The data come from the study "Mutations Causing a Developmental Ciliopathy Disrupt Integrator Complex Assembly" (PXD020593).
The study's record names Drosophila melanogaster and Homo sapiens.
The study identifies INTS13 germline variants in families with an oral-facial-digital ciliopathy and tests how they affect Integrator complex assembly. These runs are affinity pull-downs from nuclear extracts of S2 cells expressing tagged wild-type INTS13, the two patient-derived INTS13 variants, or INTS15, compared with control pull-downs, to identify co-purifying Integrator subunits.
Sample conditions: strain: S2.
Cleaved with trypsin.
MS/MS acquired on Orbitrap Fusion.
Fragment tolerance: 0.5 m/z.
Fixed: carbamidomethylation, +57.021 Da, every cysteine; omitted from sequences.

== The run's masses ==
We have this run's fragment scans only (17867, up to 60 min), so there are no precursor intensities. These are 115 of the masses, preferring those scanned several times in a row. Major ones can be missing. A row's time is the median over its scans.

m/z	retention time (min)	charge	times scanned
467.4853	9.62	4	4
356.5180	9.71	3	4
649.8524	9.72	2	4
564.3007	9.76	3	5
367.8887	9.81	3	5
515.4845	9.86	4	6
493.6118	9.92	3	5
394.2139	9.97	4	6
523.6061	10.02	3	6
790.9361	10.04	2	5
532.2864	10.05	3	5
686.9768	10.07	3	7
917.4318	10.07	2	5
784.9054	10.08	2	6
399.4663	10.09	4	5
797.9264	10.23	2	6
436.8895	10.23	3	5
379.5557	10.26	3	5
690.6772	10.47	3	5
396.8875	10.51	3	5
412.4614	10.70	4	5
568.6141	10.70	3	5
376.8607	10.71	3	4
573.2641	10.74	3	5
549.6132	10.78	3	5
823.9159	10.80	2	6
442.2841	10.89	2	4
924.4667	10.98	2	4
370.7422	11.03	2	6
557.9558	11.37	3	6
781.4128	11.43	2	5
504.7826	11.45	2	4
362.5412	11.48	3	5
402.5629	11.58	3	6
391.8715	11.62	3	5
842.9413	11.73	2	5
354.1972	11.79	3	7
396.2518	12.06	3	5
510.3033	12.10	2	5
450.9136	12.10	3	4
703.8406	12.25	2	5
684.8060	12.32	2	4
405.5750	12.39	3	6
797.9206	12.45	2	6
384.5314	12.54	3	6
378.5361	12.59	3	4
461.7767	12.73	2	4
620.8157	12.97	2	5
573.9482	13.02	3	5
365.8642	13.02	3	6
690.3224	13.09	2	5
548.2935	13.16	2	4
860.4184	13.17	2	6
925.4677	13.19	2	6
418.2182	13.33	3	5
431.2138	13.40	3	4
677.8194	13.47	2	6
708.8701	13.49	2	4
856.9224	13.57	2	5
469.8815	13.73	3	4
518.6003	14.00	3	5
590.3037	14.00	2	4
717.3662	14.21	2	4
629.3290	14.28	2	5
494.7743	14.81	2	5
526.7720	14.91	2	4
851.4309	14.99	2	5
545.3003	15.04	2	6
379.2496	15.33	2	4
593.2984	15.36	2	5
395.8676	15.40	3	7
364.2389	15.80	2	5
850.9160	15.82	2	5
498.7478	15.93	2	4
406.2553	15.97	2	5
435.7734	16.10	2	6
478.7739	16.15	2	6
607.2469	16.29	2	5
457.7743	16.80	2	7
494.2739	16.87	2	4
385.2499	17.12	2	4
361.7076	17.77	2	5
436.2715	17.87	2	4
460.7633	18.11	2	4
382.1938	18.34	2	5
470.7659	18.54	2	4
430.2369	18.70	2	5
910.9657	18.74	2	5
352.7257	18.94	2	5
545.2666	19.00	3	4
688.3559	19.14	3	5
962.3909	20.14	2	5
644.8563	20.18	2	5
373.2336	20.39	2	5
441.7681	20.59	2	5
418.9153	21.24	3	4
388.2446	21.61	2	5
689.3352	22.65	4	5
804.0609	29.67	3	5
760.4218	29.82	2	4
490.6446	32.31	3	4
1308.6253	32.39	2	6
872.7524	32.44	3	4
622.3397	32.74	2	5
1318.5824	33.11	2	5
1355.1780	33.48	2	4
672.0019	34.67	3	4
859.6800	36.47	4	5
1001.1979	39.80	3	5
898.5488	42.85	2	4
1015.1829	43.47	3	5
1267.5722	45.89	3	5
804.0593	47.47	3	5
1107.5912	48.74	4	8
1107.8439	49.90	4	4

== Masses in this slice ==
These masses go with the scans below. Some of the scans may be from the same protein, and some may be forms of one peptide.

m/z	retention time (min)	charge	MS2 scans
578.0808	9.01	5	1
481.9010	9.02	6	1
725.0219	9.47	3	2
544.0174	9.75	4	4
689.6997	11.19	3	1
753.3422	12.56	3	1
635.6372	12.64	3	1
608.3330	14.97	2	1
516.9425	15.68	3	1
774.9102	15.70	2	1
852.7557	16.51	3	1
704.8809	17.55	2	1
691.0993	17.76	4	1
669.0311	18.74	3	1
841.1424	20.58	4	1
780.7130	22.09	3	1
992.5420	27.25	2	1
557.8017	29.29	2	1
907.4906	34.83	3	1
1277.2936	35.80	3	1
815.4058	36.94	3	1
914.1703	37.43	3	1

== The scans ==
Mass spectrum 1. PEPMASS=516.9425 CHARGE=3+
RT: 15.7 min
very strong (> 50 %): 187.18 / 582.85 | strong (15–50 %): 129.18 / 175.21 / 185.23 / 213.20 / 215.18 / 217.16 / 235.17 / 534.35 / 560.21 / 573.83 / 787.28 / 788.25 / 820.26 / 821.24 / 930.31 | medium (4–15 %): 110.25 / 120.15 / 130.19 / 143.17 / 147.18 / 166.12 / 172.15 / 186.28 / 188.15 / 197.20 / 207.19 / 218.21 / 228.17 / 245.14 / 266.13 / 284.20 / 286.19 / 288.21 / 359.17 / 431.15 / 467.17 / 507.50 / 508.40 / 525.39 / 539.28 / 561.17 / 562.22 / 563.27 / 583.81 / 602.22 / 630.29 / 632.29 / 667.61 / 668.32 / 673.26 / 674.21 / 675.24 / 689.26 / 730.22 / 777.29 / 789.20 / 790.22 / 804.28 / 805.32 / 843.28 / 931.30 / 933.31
Matched peaks: {"187.18": "a2", "582.85": "y10++", "930.31": "y8", "215.18": "b2", "534.35": "y9++", "175.21": "y1", "931.30": "y8 isotope", "602.22": "y5", "843.28": "y7", "525.39": "y9-H2O++", "730.22": "y6", "632.29": "y11++", "630.29": "b12++", "110.25": "immonium H", "197.20": "b2-H2O", "286.19": "b3"}
Sequence: TIAVPHSLQSPQDR, 99%
Source protein: Protein split ends (spen, Q8SX83)

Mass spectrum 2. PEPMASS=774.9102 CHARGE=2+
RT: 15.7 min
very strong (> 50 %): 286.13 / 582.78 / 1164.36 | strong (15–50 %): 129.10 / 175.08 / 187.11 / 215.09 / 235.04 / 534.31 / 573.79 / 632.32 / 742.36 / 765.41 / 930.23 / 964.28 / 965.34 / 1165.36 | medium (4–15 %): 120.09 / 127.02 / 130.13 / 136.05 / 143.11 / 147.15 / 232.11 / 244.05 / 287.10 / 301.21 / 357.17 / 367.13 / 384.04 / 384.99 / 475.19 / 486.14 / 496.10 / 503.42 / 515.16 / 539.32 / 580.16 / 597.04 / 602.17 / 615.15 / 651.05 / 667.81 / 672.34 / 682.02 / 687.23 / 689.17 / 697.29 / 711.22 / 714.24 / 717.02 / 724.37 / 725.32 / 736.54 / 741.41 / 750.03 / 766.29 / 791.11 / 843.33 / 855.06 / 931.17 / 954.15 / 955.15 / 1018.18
Same neutral mass as scan 1, in a different charge state and at about the same time. Recurring here: that scan's b2, b3, y1, y5, y7, y9++, y10++ and y11++.
Matched peaks: {"582.78": "y10++", "1164.36": "y10", "286.13": "b3", "1165.36": "y10 isotope", "573.79": "y10-H2O++", "215.09": "b2", "187.11": "a2", "534.31": "y9++", "632.32": "y11++", "175.08": "y1", "843.33": "y7", "357.17": "a4", "367.13": "b4-H2O", "667.81": "y12++", "602.17": "y5", "515.16": "y4", "724.37": "y13++"}
Sequence: TIAVPHSLQSPQDR, 99%
Source protein: Protein split ends (spen, Q8SX83)

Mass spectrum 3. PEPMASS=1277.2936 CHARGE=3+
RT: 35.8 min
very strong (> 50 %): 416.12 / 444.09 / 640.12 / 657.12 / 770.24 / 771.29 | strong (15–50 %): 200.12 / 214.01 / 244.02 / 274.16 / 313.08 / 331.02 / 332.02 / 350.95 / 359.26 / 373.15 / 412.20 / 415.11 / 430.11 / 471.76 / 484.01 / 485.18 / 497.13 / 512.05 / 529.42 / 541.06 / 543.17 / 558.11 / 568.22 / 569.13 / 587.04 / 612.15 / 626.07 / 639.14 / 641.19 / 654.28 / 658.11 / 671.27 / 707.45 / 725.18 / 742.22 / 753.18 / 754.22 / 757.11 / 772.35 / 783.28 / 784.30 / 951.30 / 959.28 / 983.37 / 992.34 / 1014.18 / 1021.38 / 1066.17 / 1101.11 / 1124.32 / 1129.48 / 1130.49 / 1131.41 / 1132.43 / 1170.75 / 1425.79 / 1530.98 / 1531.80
Matched peaks: {"770.24": "b8", "657.12": "b7", "444.09": "b5", "771.29": "b8 isotope", "416.12": "a5", "313.08": "b4-H2O", "1530.98": "y27++", "331.02": "b4", "1129.48": "y30+++", "992.34": "y8", "658.11": "b7 isotope", "753.18": "b8-NH3", "543.17": "b6", "1425.79": "y25++", "639.14": "b7-H2O"}
Sequence: MAAGIVNIPIPGSEQAAYVVHIFPSCDFANENLER, 60%
Source protein: Protein split ends (spen, Q8SX83), if the peptide is right

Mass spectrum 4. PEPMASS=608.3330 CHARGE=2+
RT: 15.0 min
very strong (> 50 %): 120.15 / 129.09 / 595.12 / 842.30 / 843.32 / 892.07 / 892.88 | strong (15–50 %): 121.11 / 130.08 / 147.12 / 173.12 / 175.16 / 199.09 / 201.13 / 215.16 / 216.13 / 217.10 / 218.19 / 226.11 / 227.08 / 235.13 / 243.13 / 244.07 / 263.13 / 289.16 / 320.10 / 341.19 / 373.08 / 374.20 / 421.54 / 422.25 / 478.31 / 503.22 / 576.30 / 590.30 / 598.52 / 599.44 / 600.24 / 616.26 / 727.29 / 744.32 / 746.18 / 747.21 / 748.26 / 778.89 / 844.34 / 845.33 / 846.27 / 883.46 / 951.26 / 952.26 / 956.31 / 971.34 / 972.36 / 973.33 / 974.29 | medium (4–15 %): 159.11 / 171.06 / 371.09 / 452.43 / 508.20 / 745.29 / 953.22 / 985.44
Matched peaks: {"842.30": "b7", "843.32": "b7 isotope", "129.09": "y1-H2O", "215.16": "a2", "845.33": "y8", "243.13": "b2", "599.44": "p-H2O++", "973.33": "y9", "374.20": "y4", "616.26": "y6", "503.22": "y5", "218.19": "y2", "147.12": "y1", "974.29": "y9 isotope", "846.27": "y8 isotope", "201.13": "y2-NH3", "744.32": "y7", "727.29": "y7-NH3", "371.09": "b3"}
Sequence: LEQTQLEGVAK, 99%
Source protein: Protein split ends (spen, Q8SX83)

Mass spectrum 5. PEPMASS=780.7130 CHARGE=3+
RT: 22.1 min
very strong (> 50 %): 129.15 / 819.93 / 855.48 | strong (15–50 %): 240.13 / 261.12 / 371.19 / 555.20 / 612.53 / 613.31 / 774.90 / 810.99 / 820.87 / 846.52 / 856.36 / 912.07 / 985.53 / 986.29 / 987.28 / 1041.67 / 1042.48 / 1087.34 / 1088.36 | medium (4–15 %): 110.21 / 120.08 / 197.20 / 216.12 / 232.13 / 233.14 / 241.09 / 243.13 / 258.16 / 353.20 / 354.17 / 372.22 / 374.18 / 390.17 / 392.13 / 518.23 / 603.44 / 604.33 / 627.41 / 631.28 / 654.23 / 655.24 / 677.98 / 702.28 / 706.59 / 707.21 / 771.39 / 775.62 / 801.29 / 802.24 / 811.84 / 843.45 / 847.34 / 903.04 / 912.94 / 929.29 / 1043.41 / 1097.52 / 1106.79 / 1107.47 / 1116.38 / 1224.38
Matched peaks: {"819.93": "y14++", "855.48": "y15++", "986.29": "y8", "912.07": "y16++", "985.53": "b9 or y17++", "1087.34": "y9", "240.13": "b2-H2O", "1042.48": "y18++", "810.99": "y14-H2O++", "774.90": "p-H2O+++", "846.52": "y15-H2O++", "987.28": "y8 isotope", "555.20": "y4", "1088.36": "y9 isotope", "371.19": "b3", "232.13": "y2", "801.29": "y6", "258.16": "b2", "631.28": "b5", "654.23": "y5", "518.23": "b4", "707.21": "y12++", "702.28": "b6", "353.20": "b3-H2O", "1106.79": "y19++", "392.13": "y3", "120.08": "immonium F", "677.98": "b12++", "1097.52": "y19-H2O++", "374.18": "y3-H2O", "627.41": "b11++", "929.29": "y7", "903.04": "y16-H2O++", "1224.38": "y10", "655.24": "y5 isotope"}
Sequence: KELFIAPEGMHTGQFVYCGR, 99%
Source protein: Large ribosomal subunit protein uL2 (RpL8, Q9V3G1)

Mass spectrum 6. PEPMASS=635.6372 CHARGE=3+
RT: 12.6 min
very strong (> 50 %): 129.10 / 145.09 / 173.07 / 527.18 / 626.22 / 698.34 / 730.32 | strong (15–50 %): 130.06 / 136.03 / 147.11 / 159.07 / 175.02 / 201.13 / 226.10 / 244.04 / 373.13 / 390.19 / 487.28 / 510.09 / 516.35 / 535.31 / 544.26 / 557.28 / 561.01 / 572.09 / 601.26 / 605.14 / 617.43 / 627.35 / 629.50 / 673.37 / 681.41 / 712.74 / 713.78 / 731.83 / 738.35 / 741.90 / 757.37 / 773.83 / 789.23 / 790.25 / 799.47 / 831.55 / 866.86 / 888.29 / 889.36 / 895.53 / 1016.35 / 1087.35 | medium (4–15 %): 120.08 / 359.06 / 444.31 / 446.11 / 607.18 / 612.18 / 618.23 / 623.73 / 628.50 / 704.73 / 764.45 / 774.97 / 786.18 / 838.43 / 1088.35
Matched peaks: {"145.09": "a2", "173.07": "b2", "730.32": "y12++", "626.22": "y5", "527.18": "y4", "789.23": "y6", "773.83": "y13++", "888.29": "y7", "866.86": "y15++", "487.28": "y12+++", "629.50": "p-H2O+++", "831.55": "y14++", "1016.35": "y8", "535.31": "y9-H2O++", "244.04": "b3", "1087.35": "y9", "510.09": "y4-NH3", "544.26": "y9++", "790.25": "y6 isotope", "175.02": "y1", "889.36": "y7 isotope", "390.19": "y3", "136.03": "immonium Y", "1088.35": "y9 isotope", "446.11": "b5", "359.06": "b4"}
Sequence: TAADSPQM[+15.9949]AQVYVHNTR, 99%
Source protein: Protein split ends (spen, Q8SX83)

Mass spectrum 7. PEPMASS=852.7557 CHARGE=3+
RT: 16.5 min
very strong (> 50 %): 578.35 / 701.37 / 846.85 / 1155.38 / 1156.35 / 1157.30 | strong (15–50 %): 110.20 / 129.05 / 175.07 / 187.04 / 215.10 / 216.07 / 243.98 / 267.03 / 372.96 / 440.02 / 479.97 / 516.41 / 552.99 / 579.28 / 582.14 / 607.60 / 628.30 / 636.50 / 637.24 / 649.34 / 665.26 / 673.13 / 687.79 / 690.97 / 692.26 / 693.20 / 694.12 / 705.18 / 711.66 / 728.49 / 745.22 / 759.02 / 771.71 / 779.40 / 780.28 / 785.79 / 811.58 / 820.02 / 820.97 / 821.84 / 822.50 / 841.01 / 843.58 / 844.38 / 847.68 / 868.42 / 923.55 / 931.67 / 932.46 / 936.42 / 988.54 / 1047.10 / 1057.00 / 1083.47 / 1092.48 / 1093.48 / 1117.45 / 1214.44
Matched peaks: {"701.37": "b12++", "1155.38": "y9", "578.35": "y9++", "1156.35": "y9 isotope", "846.85": "p-H2O+++", "175.07": "y1", "243.98": "b2", "1092.48": "y18++", "637.24": "b11++", "711.66": "y11++", "692.26": "b12-H2O++", "1057.00": "y17++", "694.12": "b6", "988.54": "y16++", "932.46": "y15++", "705.18": "y17+++", "811.58": "y13++", "110.20": "immonium H", "868.42": "y14++", "673.13": "y5", "771.71": "y19+++", "372.96": "b3", "1083.47": "y18-H2O++"}
Sequence: NEEAHIQLTVHEPEQQQQLER, 99%
Source protein: Protein split ends (spen, Q8SX83)

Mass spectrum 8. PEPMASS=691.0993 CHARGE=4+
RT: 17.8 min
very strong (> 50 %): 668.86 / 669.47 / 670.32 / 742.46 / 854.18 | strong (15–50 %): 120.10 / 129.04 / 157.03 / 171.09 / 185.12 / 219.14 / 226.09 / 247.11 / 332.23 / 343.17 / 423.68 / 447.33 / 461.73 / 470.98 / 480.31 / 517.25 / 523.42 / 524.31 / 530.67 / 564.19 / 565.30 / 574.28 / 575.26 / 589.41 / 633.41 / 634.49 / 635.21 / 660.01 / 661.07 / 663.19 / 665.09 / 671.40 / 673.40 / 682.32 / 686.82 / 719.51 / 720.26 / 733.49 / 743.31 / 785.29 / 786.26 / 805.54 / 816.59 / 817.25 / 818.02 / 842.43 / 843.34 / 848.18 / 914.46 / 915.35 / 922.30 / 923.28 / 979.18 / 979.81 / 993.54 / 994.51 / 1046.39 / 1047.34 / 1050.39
Matched peaks: {"742.46": "y13++", "668.86": "y12++", "157.03": "a2 or y1-H2O", "633.41": "y11++", "993.54": "y19++", "817.25": "y24+++", "343.17": "y3", "1050.39": "y9 or y20++", "120.10": "immonium F", "842.43": "y15++", "461.73": "y8++", "1046.39": "b21++", "185.12": "b2", "686.82": "p-H2O++++", "922.30": "y8", "785.29": "y7", "574.28": "b13-H2O++", "332.23": "b7++", "923.28": "y8 isotope", "786.26": "y7 isotope", "663.19": "b7"}
Sequence: SPQGVGHLGGSTSIFASQQHNSQLPAR, 99%
Source protein: Protein split ends (spen, Q8SX83)

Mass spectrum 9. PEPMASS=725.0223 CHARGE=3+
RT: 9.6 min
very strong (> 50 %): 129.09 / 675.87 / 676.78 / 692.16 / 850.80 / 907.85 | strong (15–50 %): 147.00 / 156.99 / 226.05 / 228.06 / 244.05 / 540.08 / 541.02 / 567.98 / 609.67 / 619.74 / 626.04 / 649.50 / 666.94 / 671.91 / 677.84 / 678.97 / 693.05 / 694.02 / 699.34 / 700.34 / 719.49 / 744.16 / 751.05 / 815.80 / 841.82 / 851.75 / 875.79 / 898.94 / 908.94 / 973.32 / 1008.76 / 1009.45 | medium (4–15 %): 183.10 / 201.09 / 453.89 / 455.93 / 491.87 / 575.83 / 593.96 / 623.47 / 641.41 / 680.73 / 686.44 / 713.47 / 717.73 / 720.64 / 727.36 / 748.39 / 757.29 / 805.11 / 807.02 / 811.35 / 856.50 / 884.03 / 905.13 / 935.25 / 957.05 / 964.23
Matched peaks: {"850.80": "y16++", "907.85": "y17++", "129.09": "a2 or y1-H2O", "228.06": "b3", "156.99": "b2", "619.74": "y12++ or b18+++", "973.32": "y18++", "147.00": "y1", "649.50": "y18+++", "935.25": "b9"}
Sequence: GVAMNPVEHPHGGGNHQHIGK, 90%
Source protein: Large ribosomal subunit protein uL2 (RpL8, Q9V3G1)

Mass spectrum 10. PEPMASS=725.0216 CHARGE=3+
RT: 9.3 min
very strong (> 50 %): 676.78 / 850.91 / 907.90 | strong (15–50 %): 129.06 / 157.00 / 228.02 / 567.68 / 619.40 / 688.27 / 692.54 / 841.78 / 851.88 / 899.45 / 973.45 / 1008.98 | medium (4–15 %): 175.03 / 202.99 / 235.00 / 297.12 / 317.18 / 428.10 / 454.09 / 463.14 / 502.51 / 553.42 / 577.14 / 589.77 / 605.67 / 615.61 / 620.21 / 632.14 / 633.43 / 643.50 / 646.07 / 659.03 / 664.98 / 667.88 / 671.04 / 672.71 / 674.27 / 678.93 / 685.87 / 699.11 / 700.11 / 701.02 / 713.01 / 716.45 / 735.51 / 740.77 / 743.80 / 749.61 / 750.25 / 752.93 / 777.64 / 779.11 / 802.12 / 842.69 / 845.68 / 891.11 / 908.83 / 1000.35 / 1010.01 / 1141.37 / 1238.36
Same precursor as scan 9 and at about the same time. The peaks in common include that scan's b2, b3, y16++, y17++ and y18++.
Matched peaks: {"850.91": "y16++", "676.78": "b20+++", "907.90": "y17++", "129.06": "a2 or y1-H2O", "228.02": "b3", "688.27": "y13++", "567.68": "y16+++", "157.00": "b2", "1008.98": "y19++", "973.45": "y18++", "671.04": "b14++", "454.09": "y4", "752.93": "y14++", "1238.36": "y12", "317.18": "y3", "802.12": "y15++", "1141.37": "y11", "743.80": "y14-H2O++", "633.43": "b13-H2O++"}
Sequence: GVAMNPVEHPHGGGNHQHIGK, 99%
Source protein: Large ribosomal subunit protein uL2 (RpL8, Q9V3G1)

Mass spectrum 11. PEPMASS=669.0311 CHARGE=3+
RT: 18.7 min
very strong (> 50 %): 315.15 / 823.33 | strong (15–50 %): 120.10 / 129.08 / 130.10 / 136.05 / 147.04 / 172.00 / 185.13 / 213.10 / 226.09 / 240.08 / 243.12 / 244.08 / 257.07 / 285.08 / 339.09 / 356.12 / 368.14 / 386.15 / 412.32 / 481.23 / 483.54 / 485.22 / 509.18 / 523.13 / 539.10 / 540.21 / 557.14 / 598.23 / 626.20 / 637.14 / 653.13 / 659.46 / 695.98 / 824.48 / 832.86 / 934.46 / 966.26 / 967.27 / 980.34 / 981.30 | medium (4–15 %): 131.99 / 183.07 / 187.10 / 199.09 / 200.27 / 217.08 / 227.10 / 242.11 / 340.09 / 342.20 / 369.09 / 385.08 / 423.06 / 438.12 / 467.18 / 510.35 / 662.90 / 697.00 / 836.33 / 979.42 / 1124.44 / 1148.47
Matched peaks: {"823.33": "y8", "315.15": "y3", "129.08": "y1-H2O", "386.15": "y4", "243.12": "b3 or y5++", "412.32": "y8++", "824.48": "y8 isotope", "147.04": "y1", "598.23": "y6", "368.14": "y4-H2O", "540.21": "y10++ or b6-NH3", "485.22": "y5", "172.00": "b2", "557.14": "b6", "934.46": "y9-NH3", "467.18": "y5-H2O"}
Sequence: GNASQVIQQQQPQIVAPAK, 99%
Source protein: Protein split ends (spen, Q8SX83)

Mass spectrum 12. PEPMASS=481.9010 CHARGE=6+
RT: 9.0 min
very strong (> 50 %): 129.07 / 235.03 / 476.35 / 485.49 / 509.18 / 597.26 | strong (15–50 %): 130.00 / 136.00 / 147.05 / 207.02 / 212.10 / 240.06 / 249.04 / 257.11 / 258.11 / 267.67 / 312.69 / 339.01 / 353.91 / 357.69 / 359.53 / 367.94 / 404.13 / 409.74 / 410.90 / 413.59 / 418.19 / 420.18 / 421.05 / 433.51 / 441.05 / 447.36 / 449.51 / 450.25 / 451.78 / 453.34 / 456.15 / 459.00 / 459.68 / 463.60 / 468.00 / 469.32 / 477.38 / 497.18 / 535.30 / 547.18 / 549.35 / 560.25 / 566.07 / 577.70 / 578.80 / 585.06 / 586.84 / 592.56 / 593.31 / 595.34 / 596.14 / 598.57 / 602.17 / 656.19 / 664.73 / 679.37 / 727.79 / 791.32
Matched peaks: {"129.07": "a2 or y1-H2O", "509.18": "y4", "727.79": "y13++", "596.14": "b6", "404.13": "b8++", "468.00": "b5 or b9++", "147.05": "y1", "258.11": "y2-NH3", "257.11": "y2-H2O", "566.07": "y15+++"}
Sequence: VGSHSQPNQQQQLPHQQSSSGHPHQK, 90%
Source protein: Protein split ends (spen, Q8SX83)

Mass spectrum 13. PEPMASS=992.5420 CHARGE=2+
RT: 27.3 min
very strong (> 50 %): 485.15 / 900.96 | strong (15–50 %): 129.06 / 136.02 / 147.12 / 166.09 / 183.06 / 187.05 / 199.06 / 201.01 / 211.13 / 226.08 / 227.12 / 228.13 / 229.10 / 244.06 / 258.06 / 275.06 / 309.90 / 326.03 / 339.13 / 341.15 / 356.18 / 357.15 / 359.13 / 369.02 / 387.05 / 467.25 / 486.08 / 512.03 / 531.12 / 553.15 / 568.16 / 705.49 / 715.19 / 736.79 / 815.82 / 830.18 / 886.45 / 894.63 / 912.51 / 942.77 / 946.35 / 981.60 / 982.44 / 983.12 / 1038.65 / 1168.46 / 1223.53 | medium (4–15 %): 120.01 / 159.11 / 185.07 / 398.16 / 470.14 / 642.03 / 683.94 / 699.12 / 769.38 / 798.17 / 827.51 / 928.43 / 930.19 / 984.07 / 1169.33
Matched peaks: {"485.15": "y4", "1168.46": "y10", "187.05": "b2", "129.06": "y1-H2O", "258.06": "b3", "369.02": "b4-H2O", "387.05": "b4", "147.12": "y1", "467.25": "y4-H2O", "359.13": "a4", "715.19": "b7", "830.18": "y7", "275.06": "y2", "798.17": "b8-H2O", "1169.33": "y10 isotope", "159.11": "a2", "699.12": "y6"}
Sequence: SVAEVQTTPQLMTIPLQK, 99%
Source protein: Protein split ends (spen, Q8SX83)

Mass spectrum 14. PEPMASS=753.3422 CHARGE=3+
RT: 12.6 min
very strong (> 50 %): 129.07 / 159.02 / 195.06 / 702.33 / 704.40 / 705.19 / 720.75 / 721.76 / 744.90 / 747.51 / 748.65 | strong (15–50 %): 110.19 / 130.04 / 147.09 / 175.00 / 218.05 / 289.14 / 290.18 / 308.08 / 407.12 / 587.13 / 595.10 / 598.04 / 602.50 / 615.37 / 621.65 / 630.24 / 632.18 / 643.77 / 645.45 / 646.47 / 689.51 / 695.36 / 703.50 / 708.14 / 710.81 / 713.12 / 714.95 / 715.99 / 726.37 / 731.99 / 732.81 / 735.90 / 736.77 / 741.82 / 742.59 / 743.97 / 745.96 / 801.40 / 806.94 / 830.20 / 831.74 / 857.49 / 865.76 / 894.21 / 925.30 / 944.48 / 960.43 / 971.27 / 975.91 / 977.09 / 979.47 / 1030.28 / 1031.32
Matched peaks: {"129.07": "y1-H2O", "195.06": "b2", "748.65": "b14++", "747.51": "p-H2O+++", "975.91": "y19++", "1031.32": "y10", "894.21": "y9", "147.09": "y1", "218.05": "y2", "308.08": "b3", "632.18": "y7", "407.12": "b4", "971.27": "b10", "289.14": "y3"}
Sequence: HGIVGASSM[+15.9949]DQQHMMNASAAAK, 98%
Source protein: Protein split ends (spen, Q8SX83)

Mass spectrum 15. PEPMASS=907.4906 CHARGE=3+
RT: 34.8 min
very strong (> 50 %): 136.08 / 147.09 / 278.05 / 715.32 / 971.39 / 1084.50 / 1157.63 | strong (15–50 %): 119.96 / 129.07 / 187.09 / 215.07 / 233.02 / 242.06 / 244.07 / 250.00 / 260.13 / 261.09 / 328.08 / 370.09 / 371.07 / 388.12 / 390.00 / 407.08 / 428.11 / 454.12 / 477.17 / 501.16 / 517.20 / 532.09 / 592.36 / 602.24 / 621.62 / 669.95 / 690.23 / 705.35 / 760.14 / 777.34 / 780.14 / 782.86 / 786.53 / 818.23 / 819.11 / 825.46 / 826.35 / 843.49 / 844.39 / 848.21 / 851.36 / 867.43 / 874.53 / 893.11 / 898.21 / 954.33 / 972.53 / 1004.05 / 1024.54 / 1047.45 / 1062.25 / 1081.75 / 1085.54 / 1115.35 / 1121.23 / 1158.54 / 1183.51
Matched peaks: {"136.08": "immonium Y", "1157.63": "y20++", "278.05": "b2", "1084.50": "y9", "715.32": "y6", "971.39": "y8", "147.09": "y1", "602.24": "y5", "129.07": "y1-H2O", "407.08": "b3", "501.16": "y4", "1085.54": "y9 isotope", "370.09": "y3-H2O", "260.13": "y2", "843.49": "y7", "388.12": "y3", "242.06": "y2-H2O", "1183.51": "y10", "972.53": "y8 isotope", "250.00": "a2", "819.11": "b14++", "390.00": "b3-NH3", "825.46": "y7-H2O", "592.36": "y10++ or y15+++"}
Sequence: YNEPDSQIYKDALVLQQLTLQLK, 99%
Source protein: FI03643p (polybromo-RA, B7FNJ0)

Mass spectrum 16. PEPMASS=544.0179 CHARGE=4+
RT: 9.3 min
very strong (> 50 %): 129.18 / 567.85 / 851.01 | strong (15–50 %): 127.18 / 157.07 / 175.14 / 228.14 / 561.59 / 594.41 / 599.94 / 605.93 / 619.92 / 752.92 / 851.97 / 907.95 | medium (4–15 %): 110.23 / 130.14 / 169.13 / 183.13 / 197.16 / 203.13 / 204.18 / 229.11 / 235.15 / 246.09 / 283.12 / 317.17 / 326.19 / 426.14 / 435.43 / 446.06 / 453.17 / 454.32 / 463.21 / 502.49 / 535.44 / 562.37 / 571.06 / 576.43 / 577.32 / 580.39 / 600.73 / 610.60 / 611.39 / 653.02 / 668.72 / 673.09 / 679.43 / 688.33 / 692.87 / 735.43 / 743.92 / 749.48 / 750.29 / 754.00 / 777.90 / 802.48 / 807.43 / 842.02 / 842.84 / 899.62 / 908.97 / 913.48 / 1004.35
The same neutral mass as scan 10, at another charge and at about the same time. The peaks in common include scan 10's y3, y4, y13++, y14++, y15++, y16++, y16+++ and y17++.
Matched peaks: {"567.85": "y16+++", "129.18": "a2 or y1-H2O", "851.01": "y16++", "157.07": "b2", "619.92": "y12++", "228.14": "b3", "605.93": "y17+++", "752.92": "y14++", "907.95": "y17++", "802.48": "y15++", "688.33": "y13++", "317.17": "y3", "743.92": "y14-H2O++", "842.02": "y16-H2O++", "535.44": "y15+++", "454.32": "y4", "1004.35": "y10", "110.23": "immonium H"}
Sequence: GVAMNPVEHPHGGGNHQHIGK, 99%
Source protein: Large ribosomal subunit protein uL2 (RpL8, Q9V3G1)

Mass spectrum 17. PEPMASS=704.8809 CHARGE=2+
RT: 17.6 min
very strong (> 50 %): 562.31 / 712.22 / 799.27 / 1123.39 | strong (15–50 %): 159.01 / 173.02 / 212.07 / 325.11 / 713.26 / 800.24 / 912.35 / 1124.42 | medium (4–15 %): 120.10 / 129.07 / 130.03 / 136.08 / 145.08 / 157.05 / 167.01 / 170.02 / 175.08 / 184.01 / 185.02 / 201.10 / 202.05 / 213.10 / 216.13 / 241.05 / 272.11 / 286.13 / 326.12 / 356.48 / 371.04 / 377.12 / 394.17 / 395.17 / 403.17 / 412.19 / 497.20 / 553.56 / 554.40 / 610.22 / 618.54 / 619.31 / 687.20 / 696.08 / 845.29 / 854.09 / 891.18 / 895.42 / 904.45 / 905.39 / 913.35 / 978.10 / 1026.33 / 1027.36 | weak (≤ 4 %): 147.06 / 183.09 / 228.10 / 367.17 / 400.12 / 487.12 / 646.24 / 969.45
Matched peaks: {"562.31": "y10++", "1123.39": "y10", "712.22": "y6", "799.27": "y7", "1124.42": "y10 isotope", "173.02": "b2", "912.35": "y8", "800.24": "y7 isotope", "713.26": "y6 isotope", "1026.33": "y9", "272.11": "y2", "913.35": "y8 isotope", "618.54": "y11++", "145.08": "a2", "904.45": "b9-H2O", "175.08": "y1", "286.13": "b3", "1027.36": "y9 isotope", "157.05": "y1-H2O", "610.22": "b6", "497.20": "b5", "895.42": "y8-NH3", "487.12": "y4", "400.12": "y3"}
Sequence: TAIPNISPQSQPR, 99%
Source protein: Protein split ends (spen, Q8SX83)

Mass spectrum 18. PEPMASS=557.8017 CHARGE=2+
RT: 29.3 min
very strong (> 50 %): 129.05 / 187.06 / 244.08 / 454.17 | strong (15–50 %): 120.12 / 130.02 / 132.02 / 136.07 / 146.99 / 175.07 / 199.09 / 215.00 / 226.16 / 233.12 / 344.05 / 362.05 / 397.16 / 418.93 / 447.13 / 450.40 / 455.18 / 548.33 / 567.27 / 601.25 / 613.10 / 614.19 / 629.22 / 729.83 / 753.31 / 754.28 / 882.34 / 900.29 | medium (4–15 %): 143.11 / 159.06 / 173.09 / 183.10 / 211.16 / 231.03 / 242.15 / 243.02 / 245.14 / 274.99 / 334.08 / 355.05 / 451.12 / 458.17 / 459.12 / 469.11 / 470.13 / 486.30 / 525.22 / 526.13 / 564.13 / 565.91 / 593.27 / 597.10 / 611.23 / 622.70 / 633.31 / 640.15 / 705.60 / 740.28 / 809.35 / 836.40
Matched peaks: {"187.06": "a2", "244.08": "y2", "129.05": "y1-H2O", "454.17": "y4", "753.31": "y6", "215.00": "b2", "362.05": "b3", "754.28": "y6 isotope", "567.27": "y5", "455.18": "y4 isotope", "344.05": "b3-H2O", "900.29": "y7", "146.99": "y1", "159.06": "immonium W", "334.08": "a3", "740.28": "b6-H2O"}
Sequence: DVM[+15.9949]WLPLPK, 99%
Source protein: Protein split ends (spen, Q8SX83)

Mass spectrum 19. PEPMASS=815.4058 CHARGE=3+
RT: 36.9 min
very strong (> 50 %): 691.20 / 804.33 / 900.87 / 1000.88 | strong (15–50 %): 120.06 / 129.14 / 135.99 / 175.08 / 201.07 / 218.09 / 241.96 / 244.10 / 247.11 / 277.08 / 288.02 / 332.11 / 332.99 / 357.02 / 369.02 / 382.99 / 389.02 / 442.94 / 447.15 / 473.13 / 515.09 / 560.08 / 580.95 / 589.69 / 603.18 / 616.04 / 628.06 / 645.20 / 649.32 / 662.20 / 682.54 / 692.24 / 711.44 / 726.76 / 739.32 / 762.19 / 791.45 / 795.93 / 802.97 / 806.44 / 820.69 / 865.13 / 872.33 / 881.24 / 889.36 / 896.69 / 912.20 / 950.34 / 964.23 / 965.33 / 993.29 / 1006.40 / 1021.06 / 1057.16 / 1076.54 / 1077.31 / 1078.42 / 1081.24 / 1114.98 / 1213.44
Matched peaks: {"691.20": "y6", "804.33": "y7", "135.99": "immonium Y", "589.69": "b11++", "964.23": "b9", "682.54": "b13++", "1057.16": "b19++", "692.24": "y6 isotope", "332.11": "y3", "201.07": "y2-NH3", "560.08": "y5", "762.19": "b7", "889.36": "y16-H2O++", "218.09": "y2", "820.69": "b15++", "447.15": "y4", "739.32": "b14++", "649.32": "b6"}
Sequence: KGDYANISDLTADLYLMLDNAK, 99%
Source protein: FI03643p (polybromo-RA, B7FNJ0)

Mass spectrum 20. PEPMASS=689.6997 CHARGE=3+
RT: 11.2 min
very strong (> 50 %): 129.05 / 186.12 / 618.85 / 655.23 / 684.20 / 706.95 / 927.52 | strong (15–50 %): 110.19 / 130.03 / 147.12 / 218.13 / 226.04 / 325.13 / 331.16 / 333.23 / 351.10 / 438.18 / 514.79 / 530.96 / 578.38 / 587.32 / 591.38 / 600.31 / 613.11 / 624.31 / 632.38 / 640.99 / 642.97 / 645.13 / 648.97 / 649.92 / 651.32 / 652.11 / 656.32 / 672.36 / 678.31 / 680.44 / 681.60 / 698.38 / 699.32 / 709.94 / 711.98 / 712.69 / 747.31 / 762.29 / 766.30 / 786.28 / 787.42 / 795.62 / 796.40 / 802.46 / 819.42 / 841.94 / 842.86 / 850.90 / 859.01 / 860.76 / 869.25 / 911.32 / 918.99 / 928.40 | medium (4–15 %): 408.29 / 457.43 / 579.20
Matched peaks: {"618.85": "y16+++", "655.23": "y6", "706.95": "b12++", "927.52": "y16++", "129.05": "y1-H2O", "186.12": "a2", "218.13": "y2", "147.12": "y1", "351.10": "b3", "331.16": "y3", "642.97": "b11++", "819.42": "b14++", "656.32": "y6 isotope", "859.01": "y15++", "514.79": "b9++", "802.46": "y14++", "325.13": "b6++", "786.28": "b7", "709.94": "y12++"}
Sequence: NVHLNAHQNQQQPQVIAK, 99%
Source protein: Protein split ends (spen, Q8SX83)

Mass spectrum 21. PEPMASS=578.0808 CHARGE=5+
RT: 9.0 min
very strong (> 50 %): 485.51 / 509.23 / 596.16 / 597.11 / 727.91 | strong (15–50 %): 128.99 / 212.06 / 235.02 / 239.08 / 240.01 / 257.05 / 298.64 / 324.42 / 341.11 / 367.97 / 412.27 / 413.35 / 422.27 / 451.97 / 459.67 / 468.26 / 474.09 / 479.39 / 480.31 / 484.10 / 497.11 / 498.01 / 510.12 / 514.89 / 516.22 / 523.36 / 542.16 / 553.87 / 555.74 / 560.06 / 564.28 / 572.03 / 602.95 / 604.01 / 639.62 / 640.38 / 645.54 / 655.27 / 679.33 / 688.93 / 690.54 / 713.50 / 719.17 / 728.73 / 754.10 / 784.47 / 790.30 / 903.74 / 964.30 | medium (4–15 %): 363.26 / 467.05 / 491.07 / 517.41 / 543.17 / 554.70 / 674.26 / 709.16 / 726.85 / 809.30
Same neutral mass as scan 12, in a different charge state and at about the same time. Recurring here: that scan's b6, y4 and y13++.
Matched peaks: {"727.91": "y13++", "596.16": "b6", "509.23": "y4", "485.51": "y13+++", "128.99": "a2 or y1-H2O", "235.02": "b5++", "468.26": "b5 or b9++", "784.47": "y14++", "964.30": "y9", "257.05": "y2-H2O", "790.30": "y7", "510.12": "y4 isotope", "298.64": "b6++", "412.27": "y3"}
Sequence: VGSHSQPNQQQQLPHQQSSSGHPHQK, 90%
Source protein: Protein split ends (spen, Q8SX83)

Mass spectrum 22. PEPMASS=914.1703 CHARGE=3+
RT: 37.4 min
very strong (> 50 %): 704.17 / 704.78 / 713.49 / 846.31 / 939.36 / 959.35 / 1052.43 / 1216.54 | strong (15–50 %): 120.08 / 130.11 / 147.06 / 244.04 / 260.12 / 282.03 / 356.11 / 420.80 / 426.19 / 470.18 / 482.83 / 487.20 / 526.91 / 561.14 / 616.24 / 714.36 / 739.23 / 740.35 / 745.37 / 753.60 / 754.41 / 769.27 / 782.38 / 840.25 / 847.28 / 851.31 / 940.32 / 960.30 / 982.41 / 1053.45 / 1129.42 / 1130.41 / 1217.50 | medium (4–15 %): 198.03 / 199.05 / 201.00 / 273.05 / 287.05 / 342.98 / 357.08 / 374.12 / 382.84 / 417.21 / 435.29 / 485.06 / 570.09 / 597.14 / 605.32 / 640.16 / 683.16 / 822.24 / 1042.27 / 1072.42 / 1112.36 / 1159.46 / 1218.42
Matched peaks: {"713.49": "b15++", "939.36": "b10", "704.17": "b15-H2O++", "959.35": "y8", "1216.54": "y11", "846.31": "y7", "1052.43": "b11", "940.32": "b10 isotope", "840.25": "b9", "1217.50": "y11 isotope", "1053.45": "b11 isotope", "960.30": "y8 isotope", "847.28": "y7 isotope", "745.37": "y6", "782.38": "b17-H2O++", "147.06": "y1", "487.20": "y4", "769.27": "b8", "616.24": "y5", "244.04": "y4++", "356.11": "y3-NH3", "260.12": "y2", "282.03": "b3-H2O", "199.05": "b2", "1159.46": "y10", "822.24": "b9-H2O", "1072.42": "y9"}
Sequence: TPTPTTGLAVISANTVGSLLTEENLIK, 99%
Source protein: Protein split ends (spen, Q8SX83)

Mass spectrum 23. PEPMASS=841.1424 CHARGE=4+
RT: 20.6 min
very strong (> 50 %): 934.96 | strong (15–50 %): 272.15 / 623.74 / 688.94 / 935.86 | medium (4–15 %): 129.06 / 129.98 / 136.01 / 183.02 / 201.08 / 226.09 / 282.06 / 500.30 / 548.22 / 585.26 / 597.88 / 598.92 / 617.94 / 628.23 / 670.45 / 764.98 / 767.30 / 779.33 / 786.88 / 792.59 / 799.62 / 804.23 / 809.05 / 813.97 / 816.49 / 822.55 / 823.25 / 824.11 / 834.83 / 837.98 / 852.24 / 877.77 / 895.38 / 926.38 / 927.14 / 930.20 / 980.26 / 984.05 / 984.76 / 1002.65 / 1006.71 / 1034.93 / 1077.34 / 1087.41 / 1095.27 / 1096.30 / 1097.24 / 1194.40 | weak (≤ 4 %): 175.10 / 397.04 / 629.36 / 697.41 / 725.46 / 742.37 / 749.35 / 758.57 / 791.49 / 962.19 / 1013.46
Matched peaks: {"934.96": "y15++", "623.74": "y15+++", "272.15": "y2 or b3", "688.94": "b13-H2O++", "926.38": "y15-NH3++ or y15-H2O++", "1095.27": "b10", "597.88": "b11++", "548.22": "b10++", "1096.30": "b10 isotope", "1034.93": "y17++", "183.02": "b2-H2O", "628.23": "y5", "500.30": "y4", "136.01": "immonium Y", "175.10": "y1"}
Sequence: EAAEEHVDVDVVTVPQQEQDQYSHQVEPR, 99%
Source protein: Bobby sox (bbx, O61348)

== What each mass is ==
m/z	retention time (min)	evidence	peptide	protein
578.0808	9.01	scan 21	VGSHSQPNQQQQLPHQQSSSGHPHQK	spen
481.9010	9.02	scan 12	VGSHSQPNQQQQLPHQQSSSGHPHQK	spen
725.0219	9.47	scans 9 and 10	GVAMNPVEHPHGGGNHQHIGK	RpL8
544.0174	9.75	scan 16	GVAMNPVEHPHGGGNHQHIGK	RpL8
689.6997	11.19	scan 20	NVHLNAHQNQQQPQVIAK	spen
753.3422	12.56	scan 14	HGIVGASSM[+15.9949]DQQHMMNASAAAK	spen
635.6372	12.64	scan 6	TAADSPQM[+15.9949]AQVYVHNTR	spen
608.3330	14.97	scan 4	LEQTQLEGVAK	spen
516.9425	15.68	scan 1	TIAVPHSLQSPQDR	spen
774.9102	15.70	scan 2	TIAVPHSLQSPQDR	spen
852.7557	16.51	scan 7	NEEAHIQLTVHEPEQQQQLER	spen
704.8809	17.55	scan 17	TAIPNISPQSQPR	spen
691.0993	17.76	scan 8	SPQGVGHLGGSTSIFASQQHNSQLPAR	spen
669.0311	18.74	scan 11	GNASQVIQQQQPQIVAPAK	spen
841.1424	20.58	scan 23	EAAEEHVDVDVVTVPQQEQDQYSHQVEPR	bbx
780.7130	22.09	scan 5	KELFIAPEGMHTGQFVYCGR	RpL8
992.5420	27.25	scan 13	SVAEVQTTPQLMTIPLQK	spen
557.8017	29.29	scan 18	DVM[+15.9949]WLPLPK	spen
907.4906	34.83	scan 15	YNEPDSQIYKDALVLQQLTLQLK	polybromo-RA
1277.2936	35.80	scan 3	MAAGIVNIPIPGSEQAAYVVHIFPSCDFANENLER (uncertain)	spen, if the peptide is right
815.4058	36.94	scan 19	KGDYANISDLTADLYLMLDNAK	polybromo-RA
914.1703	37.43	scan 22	TPTPTTGLAVISANTVGSLLTEENLIK	spen

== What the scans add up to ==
- Scans 1, 2, 4, 6, 7, 8, 11, 12, 13, 14, 17, 18, 20, 21 and 22: 13 peptides of Protein split ends (spen, Q8SX83). These scans cover residues 1184-1205, 1305-1313, 2890-2910, 3746-3763, 3806-3823, 3973-3999, 4037-4062, 4144-4170, 4816-4834, 5134-5146, 5242-5272 and 5452-5462 of its 5560 residues. Scan 3 may belong here too.
- Scans 5, 9, 10 and 16: 2 peptides of Large ribosomal subunit protein uL2 (RpL8, Q9V3G1). These scans cover residues 73-92 and 201-221 of its 256 residues.
- Scans 15 and 19: 2 peptides of FI03643p (polybromo-RA, B7FNJ0). These scans cover residues 424-445 and 748-770 of its 1680 residues.